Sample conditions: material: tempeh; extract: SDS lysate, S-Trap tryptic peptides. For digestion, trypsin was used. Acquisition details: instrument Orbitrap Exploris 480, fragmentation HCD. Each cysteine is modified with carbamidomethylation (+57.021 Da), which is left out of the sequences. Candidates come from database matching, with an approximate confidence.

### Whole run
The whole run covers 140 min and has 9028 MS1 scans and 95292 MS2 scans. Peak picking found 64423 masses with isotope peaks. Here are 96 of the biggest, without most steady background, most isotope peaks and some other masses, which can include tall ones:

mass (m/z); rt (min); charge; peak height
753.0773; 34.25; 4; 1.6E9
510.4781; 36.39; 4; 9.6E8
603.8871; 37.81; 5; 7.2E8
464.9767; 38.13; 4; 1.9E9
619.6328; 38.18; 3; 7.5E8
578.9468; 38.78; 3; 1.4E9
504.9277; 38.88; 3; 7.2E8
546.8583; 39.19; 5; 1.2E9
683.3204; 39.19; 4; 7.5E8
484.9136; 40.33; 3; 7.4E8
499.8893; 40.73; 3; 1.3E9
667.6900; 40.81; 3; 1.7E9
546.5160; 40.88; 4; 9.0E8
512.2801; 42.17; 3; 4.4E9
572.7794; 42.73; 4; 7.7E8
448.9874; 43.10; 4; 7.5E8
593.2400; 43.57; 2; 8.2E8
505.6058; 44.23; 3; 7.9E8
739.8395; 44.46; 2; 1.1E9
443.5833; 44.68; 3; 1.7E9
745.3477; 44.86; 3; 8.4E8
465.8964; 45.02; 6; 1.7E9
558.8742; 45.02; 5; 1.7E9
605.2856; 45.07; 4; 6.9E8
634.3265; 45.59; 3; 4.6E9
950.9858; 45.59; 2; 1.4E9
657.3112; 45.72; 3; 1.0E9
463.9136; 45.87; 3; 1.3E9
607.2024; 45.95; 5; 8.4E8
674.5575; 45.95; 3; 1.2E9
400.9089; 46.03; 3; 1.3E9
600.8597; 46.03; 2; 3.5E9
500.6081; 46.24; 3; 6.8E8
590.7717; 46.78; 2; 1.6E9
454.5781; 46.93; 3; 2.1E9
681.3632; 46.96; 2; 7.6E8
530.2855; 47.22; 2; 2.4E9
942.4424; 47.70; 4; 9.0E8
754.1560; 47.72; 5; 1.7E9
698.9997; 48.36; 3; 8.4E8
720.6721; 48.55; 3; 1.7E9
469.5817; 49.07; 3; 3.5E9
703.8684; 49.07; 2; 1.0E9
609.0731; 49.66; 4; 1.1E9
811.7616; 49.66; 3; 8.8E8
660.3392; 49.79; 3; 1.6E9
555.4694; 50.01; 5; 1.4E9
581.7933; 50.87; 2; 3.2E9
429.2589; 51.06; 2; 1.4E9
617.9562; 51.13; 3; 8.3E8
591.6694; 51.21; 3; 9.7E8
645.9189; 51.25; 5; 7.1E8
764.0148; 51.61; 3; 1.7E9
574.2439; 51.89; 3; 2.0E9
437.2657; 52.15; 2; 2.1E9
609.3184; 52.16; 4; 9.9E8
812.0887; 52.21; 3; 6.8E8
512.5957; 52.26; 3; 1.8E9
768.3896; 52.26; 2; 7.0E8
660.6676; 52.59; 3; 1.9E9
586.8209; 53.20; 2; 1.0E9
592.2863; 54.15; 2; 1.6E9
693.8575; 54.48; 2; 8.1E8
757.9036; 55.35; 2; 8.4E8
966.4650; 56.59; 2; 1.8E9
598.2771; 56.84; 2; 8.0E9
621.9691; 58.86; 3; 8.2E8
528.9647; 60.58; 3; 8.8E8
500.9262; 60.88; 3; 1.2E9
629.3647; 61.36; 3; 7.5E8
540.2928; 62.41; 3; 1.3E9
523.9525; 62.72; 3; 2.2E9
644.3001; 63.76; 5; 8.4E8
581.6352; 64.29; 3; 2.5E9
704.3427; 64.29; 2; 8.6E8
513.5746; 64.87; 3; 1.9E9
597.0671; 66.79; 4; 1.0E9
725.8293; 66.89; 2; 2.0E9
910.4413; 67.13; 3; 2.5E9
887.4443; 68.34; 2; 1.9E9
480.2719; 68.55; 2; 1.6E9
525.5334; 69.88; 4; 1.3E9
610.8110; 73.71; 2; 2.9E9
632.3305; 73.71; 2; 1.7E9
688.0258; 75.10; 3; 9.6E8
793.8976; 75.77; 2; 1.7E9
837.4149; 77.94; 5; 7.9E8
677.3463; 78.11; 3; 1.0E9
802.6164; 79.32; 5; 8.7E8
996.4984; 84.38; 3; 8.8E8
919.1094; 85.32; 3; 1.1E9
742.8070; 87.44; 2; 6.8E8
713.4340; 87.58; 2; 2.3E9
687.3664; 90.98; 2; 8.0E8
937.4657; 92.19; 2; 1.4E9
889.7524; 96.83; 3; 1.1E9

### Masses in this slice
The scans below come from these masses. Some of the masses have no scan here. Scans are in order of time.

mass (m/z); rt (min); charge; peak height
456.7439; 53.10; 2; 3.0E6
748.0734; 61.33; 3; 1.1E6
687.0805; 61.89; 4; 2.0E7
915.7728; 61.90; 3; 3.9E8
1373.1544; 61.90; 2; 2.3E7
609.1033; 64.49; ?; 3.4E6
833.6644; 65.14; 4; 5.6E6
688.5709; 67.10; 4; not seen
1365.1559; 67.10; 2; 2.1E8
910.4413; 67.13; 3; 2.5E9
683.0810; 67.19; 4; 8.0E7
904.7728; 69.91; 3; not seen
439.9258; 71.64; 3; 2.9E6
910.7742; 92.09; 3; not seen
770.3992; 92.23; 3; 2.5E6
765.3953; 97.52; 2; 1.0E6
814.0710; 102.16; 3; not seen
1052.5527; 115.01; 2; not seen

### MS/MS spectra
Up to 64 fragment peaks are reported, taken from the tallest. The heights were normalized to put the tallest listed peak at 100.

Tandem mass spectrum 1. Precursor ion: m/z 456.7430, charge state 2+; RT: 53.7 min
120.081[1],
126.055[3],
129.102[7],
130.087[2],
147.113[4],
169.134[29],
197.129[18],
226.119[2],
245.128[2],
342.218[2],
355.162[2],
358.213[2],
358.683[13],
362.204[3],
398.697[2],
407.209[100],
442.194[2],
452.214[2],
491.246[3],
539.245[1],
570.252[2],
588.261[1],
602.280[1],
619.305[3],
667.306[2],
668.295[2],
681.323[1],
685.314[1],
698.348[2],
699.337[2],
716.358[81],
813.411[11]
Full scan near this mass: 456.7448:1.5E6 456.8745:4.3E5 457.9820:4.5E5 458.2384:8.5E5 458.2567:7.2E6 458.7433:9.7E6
Ions assigned: [(147.113, "y1"), (362.204, "y3"), (491.246, "y4"), (619.305, "y5"), (716.358, "y6"), (358.683, "y6(2+)"), (813.411, "y7"), (407.209, "y7(2+)"), (197.129, "b2"), (129.102, "y1-H2O"), (130.087, "y1-NH3"), (602.280, "y5-NH3"), (698.348, "y6-H2O"), (699.337, "y6-NH3"), (398.697, "y7-NH3(2+)"), (169.134, "a2"), (226.119, "int PQ"), (355.162, "int PQE"), (442.194, "int PQES"), (452.214, "int PPQE"), (539.245, "int PPQES"), (570.252, "int PQESQ"), (667.306, "int PPQESQ")]
ID: VPPQESQK 99%

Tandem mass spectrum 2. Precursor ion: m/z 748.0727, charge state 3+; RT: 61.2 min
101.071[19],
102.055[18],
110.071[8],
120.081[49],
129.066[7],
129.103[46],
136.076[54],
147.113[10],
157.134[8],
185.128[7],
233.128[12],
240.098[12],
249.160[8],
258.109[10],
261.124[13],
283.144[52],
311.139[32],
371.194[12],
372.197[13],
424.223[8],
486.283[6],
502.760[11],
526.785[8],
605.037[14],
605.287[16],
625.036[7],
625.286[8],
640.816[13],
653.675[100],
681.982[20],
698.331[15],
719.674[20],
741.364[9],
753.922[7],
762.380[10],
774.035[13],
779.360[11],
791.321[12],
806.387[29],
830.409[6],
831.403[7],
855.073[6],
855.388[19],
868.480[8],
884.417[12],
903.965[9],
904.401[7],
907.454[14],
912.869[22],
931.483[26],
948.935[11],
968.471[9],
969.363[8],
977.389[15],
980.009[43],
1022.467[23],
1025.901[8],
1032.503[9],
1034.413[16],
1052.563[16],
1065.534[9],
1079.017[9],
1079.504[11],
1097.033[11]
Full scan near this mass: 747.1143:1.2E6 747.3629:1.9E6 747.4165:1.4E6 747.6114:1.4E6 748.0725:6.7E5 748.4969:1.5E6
Ions assigned: [(147.113, "y1"), (868.480, "y8"), (1052.563, "y10"), (526.785, "y10(2+)"), (931.483, "y18(2+)"), (980.009, "y19(2+)"), (653.675, "y19(3+)"), (129.103, "y1-H2O"), (102.055, "immonium E")]
ID: LGLPPEEPSAAKPSPAPVVEEK 90%

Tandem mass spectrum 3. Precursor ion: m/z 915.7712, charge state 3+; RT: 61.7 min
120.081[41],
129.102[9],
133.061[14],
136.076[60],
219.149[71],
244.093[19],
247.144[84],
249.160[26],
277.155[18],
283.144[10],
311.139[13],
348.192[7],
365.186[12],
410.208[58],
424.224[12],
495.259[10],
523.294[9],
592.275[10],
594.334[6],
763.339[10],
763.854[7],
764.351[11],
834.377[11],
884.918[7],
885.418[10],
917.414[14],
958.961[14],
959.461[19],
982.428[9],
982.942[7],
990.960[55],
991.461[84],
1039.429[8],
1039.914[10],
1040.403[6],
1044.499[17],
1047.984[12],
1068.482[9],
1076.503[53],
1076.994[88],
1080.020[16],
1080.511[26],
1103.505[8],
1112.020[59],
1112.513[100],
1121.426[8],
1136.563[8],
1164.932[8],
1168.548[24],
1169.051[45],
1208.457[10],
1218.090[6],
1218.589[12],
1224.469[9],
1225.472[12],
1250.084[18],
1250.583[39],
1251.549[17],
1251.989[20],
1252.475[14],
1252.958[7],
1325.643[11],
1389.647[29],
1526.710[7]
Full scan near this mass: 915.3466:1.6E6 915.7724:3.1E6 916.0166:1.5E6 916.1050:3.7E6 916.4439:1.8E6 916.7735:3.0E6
Ions assigned: [(1389.647, "y11"), (1526.710, "y12"), (763.854, "y12(2+)"), (884.918, "y14(2+)"), (990.960, "y16(2+)"), (1047.984, "y17(2+)"), (1076.503, "y18(2+)"), (1112.020, "y19(2+)"), (1168.548, "y20(2+)"), (1250.084, "y21(2+)"), (247.144, "b2"), (410.208, "b3"), (523.294, "b4"), (594.334, "b5"), (129.102, "y1-H2O"), (1325.643, "y11-CH4SO"), (958.961, "y16-CH4SO(2+)"), (1044.499, "y18-CH4SO(2+)"), (1103.505, "y19-NH3(2+)"), (1218.090, "y21-CH4SO(2+)"), (959.461, "b9-H2O"), (219.149, "a2"), (249.160, "int YL-CO"), (277.155, "int YL"), (283.144, "int FY-CO"), (311.139, "int FY"), (348.192, "int YLA"), (424.224, "int FYL"), (495.259, "int FYLA"), (592.275, "int PDIEH"), (120.081, "immonium F"), (136.076, "immonium Y"), (764.351, "y12(2+) iso1"), (885.418, "y14(2+) iso1"), (991.461, "y16(2+) iso1"), (1112.513, "y19(2+) iso1"), (1169.051, "y20(2+) iso1"), (1218.589, "y21-CH4SO(2+) iso1"), (1250.583, "y21(2+) iso1")]
ID: VFYLAGNPDIEHPETM[Oxidation]QQQQQQK 90%

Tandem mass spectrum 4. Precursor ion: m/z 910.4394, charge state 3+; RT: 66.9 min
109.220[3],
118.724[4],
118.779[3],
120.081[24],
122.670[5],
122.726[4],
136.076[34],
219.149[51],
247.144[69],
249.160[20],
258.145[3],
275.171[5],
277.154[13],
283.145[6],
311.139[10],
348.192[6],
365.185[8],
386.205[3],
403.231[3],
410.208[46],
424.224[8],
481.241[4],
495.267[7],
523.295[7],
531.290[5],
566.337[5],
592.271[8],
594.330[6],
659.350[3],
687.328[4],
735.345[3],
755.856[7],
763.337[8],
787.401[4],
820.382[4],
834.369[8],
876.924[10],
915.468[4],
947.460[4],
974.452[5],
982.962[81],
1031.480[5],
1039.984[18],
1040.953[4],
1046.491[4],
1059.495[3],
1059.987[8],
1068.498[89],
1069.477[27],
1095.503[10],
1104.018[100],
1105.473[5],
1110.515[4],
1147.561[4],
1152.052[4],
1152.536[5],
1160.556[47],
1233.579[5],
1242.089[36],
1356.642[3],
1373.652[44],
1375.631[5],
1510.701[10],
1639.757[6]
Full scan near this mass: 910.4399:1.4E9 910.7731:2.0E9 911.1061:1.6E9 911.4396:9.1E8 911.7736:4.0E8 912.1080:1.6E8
Compared with scan 3, this peptide measures about 16.00 Da lighter. Shared peaks include scan 3's b2, b3, b4 and b5. Moved by the same mass, divided by the ion's charge: scan 3's y11 to 1373.652, y12 to 1510.701, y12(2+) to 755.856, y14(2+) to 876.924, y16(2+) to 982.962.
Ions assigned: [(275.171, "y2"), (403.231, "y3"), (531.290, "y4"), (659.350, "y5"), (787.401, "y6"), (915.468, "y7"), (1147.561, "y9"), (1373.652, "y11"), (687.328, "y11(2+)"), (1510.701, "y12"), (755.856, "y12(2+)"), (1639.757, "y13"), (820.382, "y13(2+)"), (876.924, "y14(2+)"), (982.962, "y16(2+)"), (1039.984, "y17(2+)"), (1068.498, "y18(2+)"), (1104.018, "y19(2+)"), (1160.556, "y20(2+)"), (1242.089, "y21(2+)"), (247.144, "b2"), (410.208, "b3"), (523.295, "b4"), (594.330, "b5"), (258.145, "y2-NH3"), (386.205, "y3-NH3"), (974.452, "y16-NH3(2+)"), (1031.480, "y17-NH3(2+)"), (1059.495, "y18-H2O(2+)"), (1059.987, "y18-NH3(2+)"), (1095.503, "y19-NH3(2+)"), (1152.052, "y20-NH3(2+)"), (1233.579, "y21-NH3(2+)"), (219.149, "a2"), (566.337, "a5"), (249.160, "int YL-CO"), (277.154, "int YL"), (283.145, "int FY-CO"), (311.139, "int FY"), (348.192, "int YLA"), (424.224, "int FYL"), (592.271, "int PDIEH"), (120.081, "immonium F"), (136.076, "immonium Y")]
ID: VFYLAGNPDIEHPETMQQQQQQK 99%

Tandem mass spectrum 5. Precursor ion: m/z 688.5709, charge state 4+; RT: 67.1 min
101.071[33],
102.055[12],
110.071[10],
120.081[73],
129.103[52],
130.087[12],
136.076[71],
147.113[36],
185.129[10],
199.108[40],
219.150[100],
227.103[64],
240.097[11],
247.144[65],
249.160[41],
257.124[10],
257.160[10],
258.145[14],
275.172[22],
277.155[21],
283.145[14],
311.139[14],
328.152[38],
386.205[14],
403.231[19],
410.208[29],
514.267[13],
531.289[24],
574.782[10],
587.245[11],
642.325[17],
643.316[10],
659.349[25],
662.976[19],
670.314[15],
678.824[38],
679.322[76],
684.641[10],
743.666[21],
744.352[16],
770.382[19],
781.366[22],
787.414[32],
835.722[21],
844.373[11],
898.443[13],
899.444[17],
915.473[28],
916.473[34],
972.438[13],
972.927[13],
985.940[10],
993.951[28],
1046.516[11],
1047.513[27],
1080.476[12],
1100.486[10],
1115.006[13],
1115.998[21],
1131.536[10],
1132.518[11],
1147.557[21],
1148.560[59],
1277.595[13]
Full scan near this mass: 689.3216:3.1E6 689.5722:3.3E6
Compared with scan 4, the neutral mass is about 21.96 Da heavier. The peaks in common include that scan's b3, y2, y3, y4, y5, y6, y7 and y9. Shifted by that mass, divided by the ion's charge: scan 4's y16(2+) to 993.951, y19(2+) to 1115.006.
Ions assigned: [(147.113, "y1"), (275.172, "y2"), (403.231, "y3"), (531.289, "y4"), (659.349, "y5"), (787.414, "y6"), (915.473, "y7"), (1046.516, "y8"), (1147.557, "y9"), (993.951, "y16(2+)"), (662.976, "y16(3+)"), (1115.006, "y19(2+)"), (743.666, "y19(3+)"), (781.366, "y20(3+)"), (835.722, "y21(3+)"), (247.144, "b2"), (410.208, "b3"), (129.103, "y1-H2O"), (130.087, "y1-NH3"), (257.160, "y2-H2O"), (258.145, "y2-NH3"), (386.205, "y3-NH3"), (514.267, "y4-NH3"), (642.325, "y5-NH3"), (770.382, "y6-NH3"), (898.443, "y7-NH3"), (219.150, "a2"), (185.129, "int LA"), (249.160, "int YL-CO"), (257.124, "int QQ"), (277.155, "int YL"), (283.145, "int FY-CO"), (311.139, "int FY"), (101.071, "immonium Q"), (102.055, "immonium E"), (110.071, "immonium H"), (120.081, "immonium F"), (136.076, "immonium Y")]
ID: VFYLAGNPDIEHPETMQQQQQQK with a sodium ion in place of a proton (+21.982 Da); the site is not settled 90%

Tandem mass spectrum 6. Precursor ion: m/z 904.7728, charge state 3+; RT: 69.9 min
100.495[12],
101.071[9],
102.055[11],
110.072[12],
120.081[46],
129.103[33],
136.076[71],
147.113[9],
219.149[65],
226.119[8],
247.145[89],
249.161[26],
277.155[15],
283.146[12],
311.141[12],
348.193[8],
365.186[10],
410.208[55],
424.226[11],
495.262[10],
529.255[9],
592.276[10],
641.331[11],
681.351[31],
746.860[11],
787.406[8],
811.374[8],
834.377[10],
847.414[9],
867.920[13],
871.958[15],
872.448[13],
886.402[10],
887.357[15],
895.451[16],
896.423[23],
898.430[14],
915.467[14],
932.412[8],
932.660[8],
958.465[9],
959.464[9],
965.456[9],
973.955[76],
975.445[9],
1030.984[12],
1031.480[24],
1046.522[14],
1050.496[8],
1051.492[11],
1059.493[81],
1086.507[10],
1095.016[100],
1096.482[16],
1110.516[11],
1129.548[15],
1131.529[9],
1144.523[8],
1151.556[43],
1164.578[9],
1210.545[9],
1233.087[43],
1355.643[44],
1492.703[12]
Ions assigned: [(147.113, "y1"), (787.406, "y6"), (915.467, "y7"), (1046.522, "y8"), (1031.480, "y17(2+)"), (247.145, "b2"), (410.208, "b3"), (129.103, "y1-H2O"), (898.430, "y7-NH3"), (1129.548, "y9-H2O"), (1355.643, "y11-H2O"), (1492.703, "y12-H2O"), (746.860, "y12-H2O(2+)"), (811.374, "y13-H2O(2+)"), (867.920, "y14-H2O(2+)"), (973.955, "y16-H2O(2+)"), (1086.507, "y19-H2O(2+)"), (1210.545, "b21-H2O(2+)"), (219.149, "a2"), (249.161, "int YL-CO"), (277.155, "int YL"), (283.146, "int FY-CO"), (311.141, "int FY"), (348.193, "int YLA"), (424.226, "int FYL"), (495.262, "int FYLA"), (592.276, "int PDIEH"), (101.071, "immonium Q"), (102.055, "immonium E"), (110.072, "immonium H"), (120.081, "immonium F"), (136.076, "immonium Y")]
ID: VFYLAGN[Ammonia-loss]PDIEHPETMQQQQQQK 35%

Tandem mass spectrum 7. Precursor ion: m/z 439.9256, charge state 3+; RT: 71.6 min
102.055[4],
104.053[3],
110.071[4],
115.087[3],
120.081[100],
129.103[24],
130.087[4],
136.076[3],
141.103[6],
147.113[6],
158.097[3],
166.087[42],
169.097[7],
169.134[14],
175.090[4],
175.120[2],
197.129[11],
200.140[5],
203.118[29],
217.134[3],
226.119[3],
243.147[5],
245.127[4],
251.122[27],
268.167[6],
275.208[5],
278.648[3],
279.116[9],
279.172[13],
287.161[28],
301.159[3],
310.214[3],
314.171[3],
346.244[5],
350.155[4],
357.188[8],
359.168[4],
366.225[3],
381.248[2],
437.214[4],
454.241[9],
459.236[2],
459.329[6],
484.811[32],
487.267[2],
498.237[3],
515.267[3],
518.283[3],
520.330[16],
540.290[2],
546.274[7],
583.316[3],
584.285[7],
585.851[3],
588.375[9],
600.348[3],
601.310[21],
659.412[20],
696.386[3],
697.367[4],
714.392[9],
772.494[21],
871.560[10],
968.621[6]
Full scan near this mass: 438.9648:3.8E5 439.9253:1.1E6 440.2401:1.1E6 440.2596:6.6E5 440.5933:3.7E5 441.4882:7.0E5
Ions assigned: [(147.113, "y1"), (275.208, "y2"), (346.244, "y3"), (459.329, "y4"), (588.375, "y5"), (659.412, "y6"), (772.494, "y7"), (871.560, "y8"), (968.621, "y9"), (484.811, "y9(2+)"), (520.330, "y10(2+)"), (585.851, "y11(2+)"), (279.116, "b2"), (350.155, "b3"), (546.274, "b5"), (129.103, "y1-H2O"), (130.087, "y1-NH3"), (251.122, "a2"), (518.283, "a5"), (141.103, "int AP-CO"), (169.097, "int AP"), (169.134, "int PV-CO"), (197.129, "int PV"), (200.140, "int AK"), (268.167, "int APV"), (310.214, "int PVL"), (314.171, "int LAE"), (381.248, "int APVL"), (102.055, "immonium E"), (104.053, "immonium M"), (120.081, "immonium F")]
ID: FMAPVLAEIAKK 99%

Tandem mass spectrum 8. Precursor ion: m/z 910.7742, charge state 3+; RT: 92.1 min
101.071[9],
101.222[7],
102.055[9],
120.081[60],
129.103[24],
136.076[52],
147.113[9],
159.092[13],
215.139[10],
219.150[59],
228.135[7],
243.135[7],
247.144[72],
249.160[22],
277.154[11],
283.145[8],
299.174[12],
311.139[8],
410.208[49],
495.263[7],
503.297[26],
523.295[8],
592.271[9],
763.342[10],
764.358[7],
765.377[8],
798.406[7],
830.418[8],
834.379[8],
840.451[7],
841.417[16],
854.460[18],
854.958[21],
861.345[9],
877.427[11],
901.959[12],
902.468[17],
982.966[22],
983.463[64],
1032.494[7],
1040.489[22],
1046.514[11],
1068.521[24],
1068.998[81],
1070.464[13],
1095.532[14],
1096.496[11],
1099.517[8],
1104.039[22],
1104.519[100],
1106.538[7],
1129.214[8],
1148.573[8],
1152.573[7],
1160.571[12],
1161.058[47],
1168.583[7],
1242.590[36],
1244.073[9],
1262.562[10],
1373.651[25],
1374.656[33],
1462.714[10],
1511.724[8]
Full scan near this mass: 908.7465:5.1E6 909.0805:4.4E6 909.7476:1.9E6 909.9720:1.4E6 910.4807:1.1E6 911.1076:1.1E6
Ions assigned: [(147.113, "y1"), (1374.656, "y11"), (1511.724, "y12"), (877.427, "y14(2+)"), (983.463, "y16(2+)"), (1040.489, "y17(2+)"), (1068.998, "y18(2+)"), (1104.519, "y19(2+)"), (1161.058, "y20(2+)"), (1242.590, "y21(2+)"), (247.144, "b2"), (410.208, "b3"), (523.295, "b4"), (129.103, "y1-H2O"), (219.150, "a2"), (215.139, "int IE-CO"), (243.135, "int IE"), (495.263, "int FYLA"), (101.071, "immonium Q"), (102.055, "immonium E"), (120.081, "immonium F"), (136.076, "immonium Y")]
ID: VFYLAGNPDIEHPETMQQ[Deamidated]QQQQK 15%; alternatively VFYLAGNPDIEHPETMQ[Deamidated]QQQQQK 15%; alternatively VFYLAGNPDIEHPETMQQQ[Deamidated]QQQK 15%; alternatively VFYLAGNPDIEHPETMQQQQQQ[Deamidated]K 10%
Too few site-determining ions to place the modification firmly.

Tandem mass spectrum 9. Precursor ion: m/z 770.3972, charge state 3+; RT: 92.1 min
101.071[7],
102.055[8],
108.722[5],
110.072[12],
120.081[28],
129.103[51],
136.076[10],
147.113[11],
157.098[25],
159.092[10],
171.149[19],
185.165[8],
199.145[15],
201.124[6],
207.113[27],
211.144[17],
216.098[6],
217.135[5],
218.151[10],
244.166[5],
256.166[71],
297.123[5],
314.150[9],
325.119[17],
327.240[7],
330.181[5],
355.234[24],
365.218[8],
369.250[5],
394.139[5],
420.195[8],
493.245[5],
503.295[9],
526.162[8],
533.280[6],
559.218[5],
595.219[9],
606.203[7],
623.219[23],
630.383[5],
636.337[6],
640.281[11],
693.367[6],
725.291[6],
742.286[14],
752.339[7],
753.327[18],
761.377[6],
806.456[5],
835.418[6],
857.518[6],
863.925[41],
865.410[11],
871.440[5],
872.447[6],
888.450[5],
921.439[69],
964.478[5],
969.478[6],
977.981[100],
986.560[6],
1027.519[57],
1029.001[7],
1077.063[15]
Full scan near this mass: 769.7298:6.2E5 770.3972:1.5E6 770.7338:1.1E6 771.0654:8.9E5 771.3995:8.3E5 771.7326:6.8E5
Ions assigned: [(147.113, "y1"), (218.151, "y2"), (365.218, "y3"), (636.337, "y6"), (865.410, "y8"), (964.478, "y9"), (835.418, "y15(2+)"), (863.925, "y16(2+)"), (921.439, "y17(2+)"), (977.981, "y18(2+)"), (1027.519, "y19(2+)"), (157.098, "b2"), (256.166, "b3"), (355.234, "b4"), (201.124, "y2-NH3"), (969.478, "y18-NH3(2+)"), (129.103, "a2"), (327.240, "a4"), (171.149, "int VV-CO"), (199.145, "int VV"), (102.055, "immonium E"), (120.081, "immonium F")]
ID: GVVVIDGSTVRDFVNDEAAFAK 99%

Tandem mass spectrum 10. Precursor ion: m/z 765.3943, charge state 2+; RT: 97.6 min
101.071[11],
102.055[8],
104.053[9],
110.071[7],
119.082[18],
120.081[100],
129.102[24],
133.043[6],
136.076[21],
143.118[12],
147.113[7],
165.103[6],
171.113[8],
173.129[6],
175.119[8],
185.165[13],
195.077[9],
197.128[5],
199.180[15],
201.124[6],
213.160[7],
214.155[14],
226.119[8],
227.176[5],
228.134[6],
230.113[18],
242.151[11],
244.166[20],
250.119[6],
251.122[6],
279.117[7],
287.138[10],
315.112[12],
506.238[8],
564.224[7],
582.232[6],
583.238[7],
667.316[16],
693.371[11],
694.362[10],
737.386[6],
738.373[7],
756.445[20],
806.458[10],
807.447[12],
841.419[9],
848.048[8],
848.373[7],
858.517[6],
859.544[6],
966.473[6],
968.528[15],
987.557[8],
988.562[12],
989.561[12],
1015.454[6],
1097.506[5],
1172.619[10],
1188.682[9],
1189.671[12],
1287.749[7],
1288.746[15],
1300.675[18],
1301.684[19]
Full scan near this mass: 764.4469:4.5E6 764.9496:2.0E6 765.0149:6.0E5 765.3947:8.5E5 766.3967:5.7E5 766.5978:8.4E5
Ions assigned: [(147.113, "y1"), (244.166, "y2"), (968.528, "y8"), (1172.619, "y10"), (1300.675, "y12"), (230.113, "b2"), (287.138, "b3"), (129.102, "y1-H2O"), (101.071, "immonium Q"), (120.081, "immonium F"), (136.076, "immonium Y"), (1301.684, "y12 iso1")]
ID: TQGAGFGPFFYLPK 90%

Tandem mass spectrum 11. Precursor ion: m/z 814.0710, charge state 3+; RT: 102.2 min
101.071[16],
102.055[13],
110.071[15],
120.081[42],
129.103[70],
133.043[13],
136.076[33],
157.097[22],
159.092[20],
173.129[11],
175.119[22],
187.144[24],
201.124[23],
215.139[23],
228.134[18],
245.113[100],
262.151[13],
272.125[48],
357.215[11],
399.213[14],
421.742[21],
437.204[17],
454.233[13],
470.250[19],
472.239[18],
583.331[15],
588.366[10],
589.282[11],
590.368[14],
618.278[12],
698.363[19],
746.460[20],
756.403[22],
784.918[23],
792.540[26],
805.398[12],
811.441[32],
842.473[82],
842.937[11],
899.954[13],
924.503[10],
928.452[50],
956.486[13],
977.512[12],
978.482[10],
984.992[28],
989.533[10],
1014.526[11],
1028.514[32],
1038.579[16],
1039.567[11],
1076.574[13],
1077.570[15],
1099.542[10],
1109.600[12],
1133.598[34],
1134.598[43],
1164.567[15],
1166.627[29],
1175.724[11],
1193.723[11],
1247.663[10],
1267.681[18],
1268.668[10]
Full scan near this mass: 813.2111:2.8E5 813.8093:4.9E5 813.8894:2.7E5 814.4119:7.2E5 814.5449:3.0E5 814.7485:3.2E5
Ions assigned: [(175.119, "y1"), (262.151, "y2"), (399.213, "y3"), (470.250, "y4"), (583.331, "y5"), (698.363, "y6"), (811.441, "y7"), (1038.579, "y9"), (1109.600, "y10"), (1166.627, "y11"), (1267.681, "y12"), (756.403, "y14(2+)"), (784.918, "y15(2+)"), (899.954, "y17(2+)"), (928.452, "y18(2+)"), (984.992, "y19(2+)"), (1028.514, "y20(2+)"), (157.097, "b2"), (272.125, "b3"), (472.239, "b5"), (454.233, "b5-H2O"), (129.103, "a2"), (173.129, "int LS-CO"), (201.124, "int LS"), (228.134, "int NI"), (110.071, "immonium H"), (120.081, "immonium F")]
ID: GVDLSLGDDGPFTGANILDIAHSR 90%
Probable co-eluting peptide: KLNLPILPTTTIGSFPQTVELR (3+), giving b7 792.540, y7 842.473, y9 1076.574, y10 1133.598

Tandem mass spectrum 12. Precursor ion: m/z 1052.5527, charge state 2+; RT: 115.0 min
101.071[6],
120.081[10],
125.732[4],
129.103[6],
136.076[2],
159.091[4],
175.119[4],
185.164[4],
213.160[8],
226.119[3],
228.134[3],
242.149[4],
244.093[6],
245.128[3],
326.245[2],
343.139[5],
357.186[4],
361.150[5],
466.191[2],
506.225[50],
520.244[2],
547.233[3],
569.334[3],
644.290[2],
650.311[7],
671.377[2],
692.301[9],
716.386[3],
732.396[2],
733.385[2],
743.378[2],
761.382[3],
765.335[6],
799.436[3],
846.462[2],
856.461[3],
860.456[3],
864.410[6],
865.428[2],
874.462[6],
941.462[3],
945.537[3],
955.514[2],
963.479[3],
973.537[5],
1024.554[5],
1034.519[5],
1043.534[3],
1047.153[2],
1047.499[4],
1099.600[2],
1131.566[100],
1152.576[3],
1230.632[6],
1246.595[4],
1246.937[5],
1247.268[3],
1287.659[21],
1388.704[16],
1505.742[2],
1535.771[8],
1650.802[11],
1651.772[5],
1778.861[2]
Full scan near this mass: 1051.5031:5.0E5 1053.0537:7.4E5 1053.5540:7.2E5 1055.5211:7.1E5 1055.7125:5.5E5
Ions assigned: [(175.119, "y1"), (466.191, "y3"), (650.311, "y5"), (765.335, "y6"), (864.410, "y7"), (963.479, "y8"), (1034.519, "y9"), (1131.566, "y10"), (1230.632, "y11"), (1287.659, "y12"), (1388.704, "y13"), (1535.771, "y14"), (1650.802, "y15"), (1778.861, "y16"), (213.160, "b2"), (326.245, "b3"), (569.334, "b5"), (874.462, "b8"), (973.537, "b9"), (799.436, "b7-H2O"), (856.461, "b8-H2O"), (185.164, "a2"), (945.537, "a9"), (242.149, "int LQ"), (244.093, "int QD"), (101.071, "immonium Q"), (120.081, "immonium F")]
ID: VLLQDFTGVPAVVDLACMR 99%

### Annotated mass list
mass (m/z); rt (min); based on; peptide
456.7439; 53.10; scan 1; VPPQESQK
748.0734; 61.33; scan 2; LGLPPEEPSAAKPSPAPVVEEK
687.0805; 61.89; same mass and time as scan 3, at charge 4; VFYLAGNPDIEHPETM[Oxidation]QQQQQQK
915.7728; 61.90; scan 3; VFYLAGNPDIEHPETM[Oxidation]QQQQQQK
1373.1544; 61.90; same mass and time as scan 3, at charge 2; VFYLAGNPDIEHPETM[Oxidation]QQQQQQK
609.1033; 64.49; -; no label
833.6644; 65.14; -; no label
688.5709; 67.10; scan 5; VFYLAGNPDIEHPETMQQQQQQK + a sodium ion in place of a proton (+21.982 Da) (site open)
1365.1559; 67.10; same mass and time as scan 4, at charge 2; VFYLAGNPDIEHPETMQQQQQQK
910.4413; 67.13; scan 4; VFYLAGNPDIEHPETMQQQQQQK
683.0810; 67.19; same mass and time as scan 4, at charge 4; VFYLAGNPDIEHPETMQQQQQQK
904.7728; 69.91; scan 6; VFYLAGN[Ammonia-loss]PDIEHPETMQQQQQQK (only a guess)
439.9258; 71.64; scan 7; FMAPVLAEIAKK
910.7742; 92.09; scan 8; VFYLAGNPDIEHPETMQQ[Deamidated]QQQQK (only a guess)
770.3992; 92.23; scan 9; GVVVIDGSTVRDFVNDEAAFAK
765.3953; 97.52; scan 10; TQGAGFGPFFYLPK
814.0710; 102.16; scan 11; GVDLSLGDDGPFTGANILDIAHSR
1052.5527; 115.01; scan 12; VLLQDFTGVPAVVDLACMR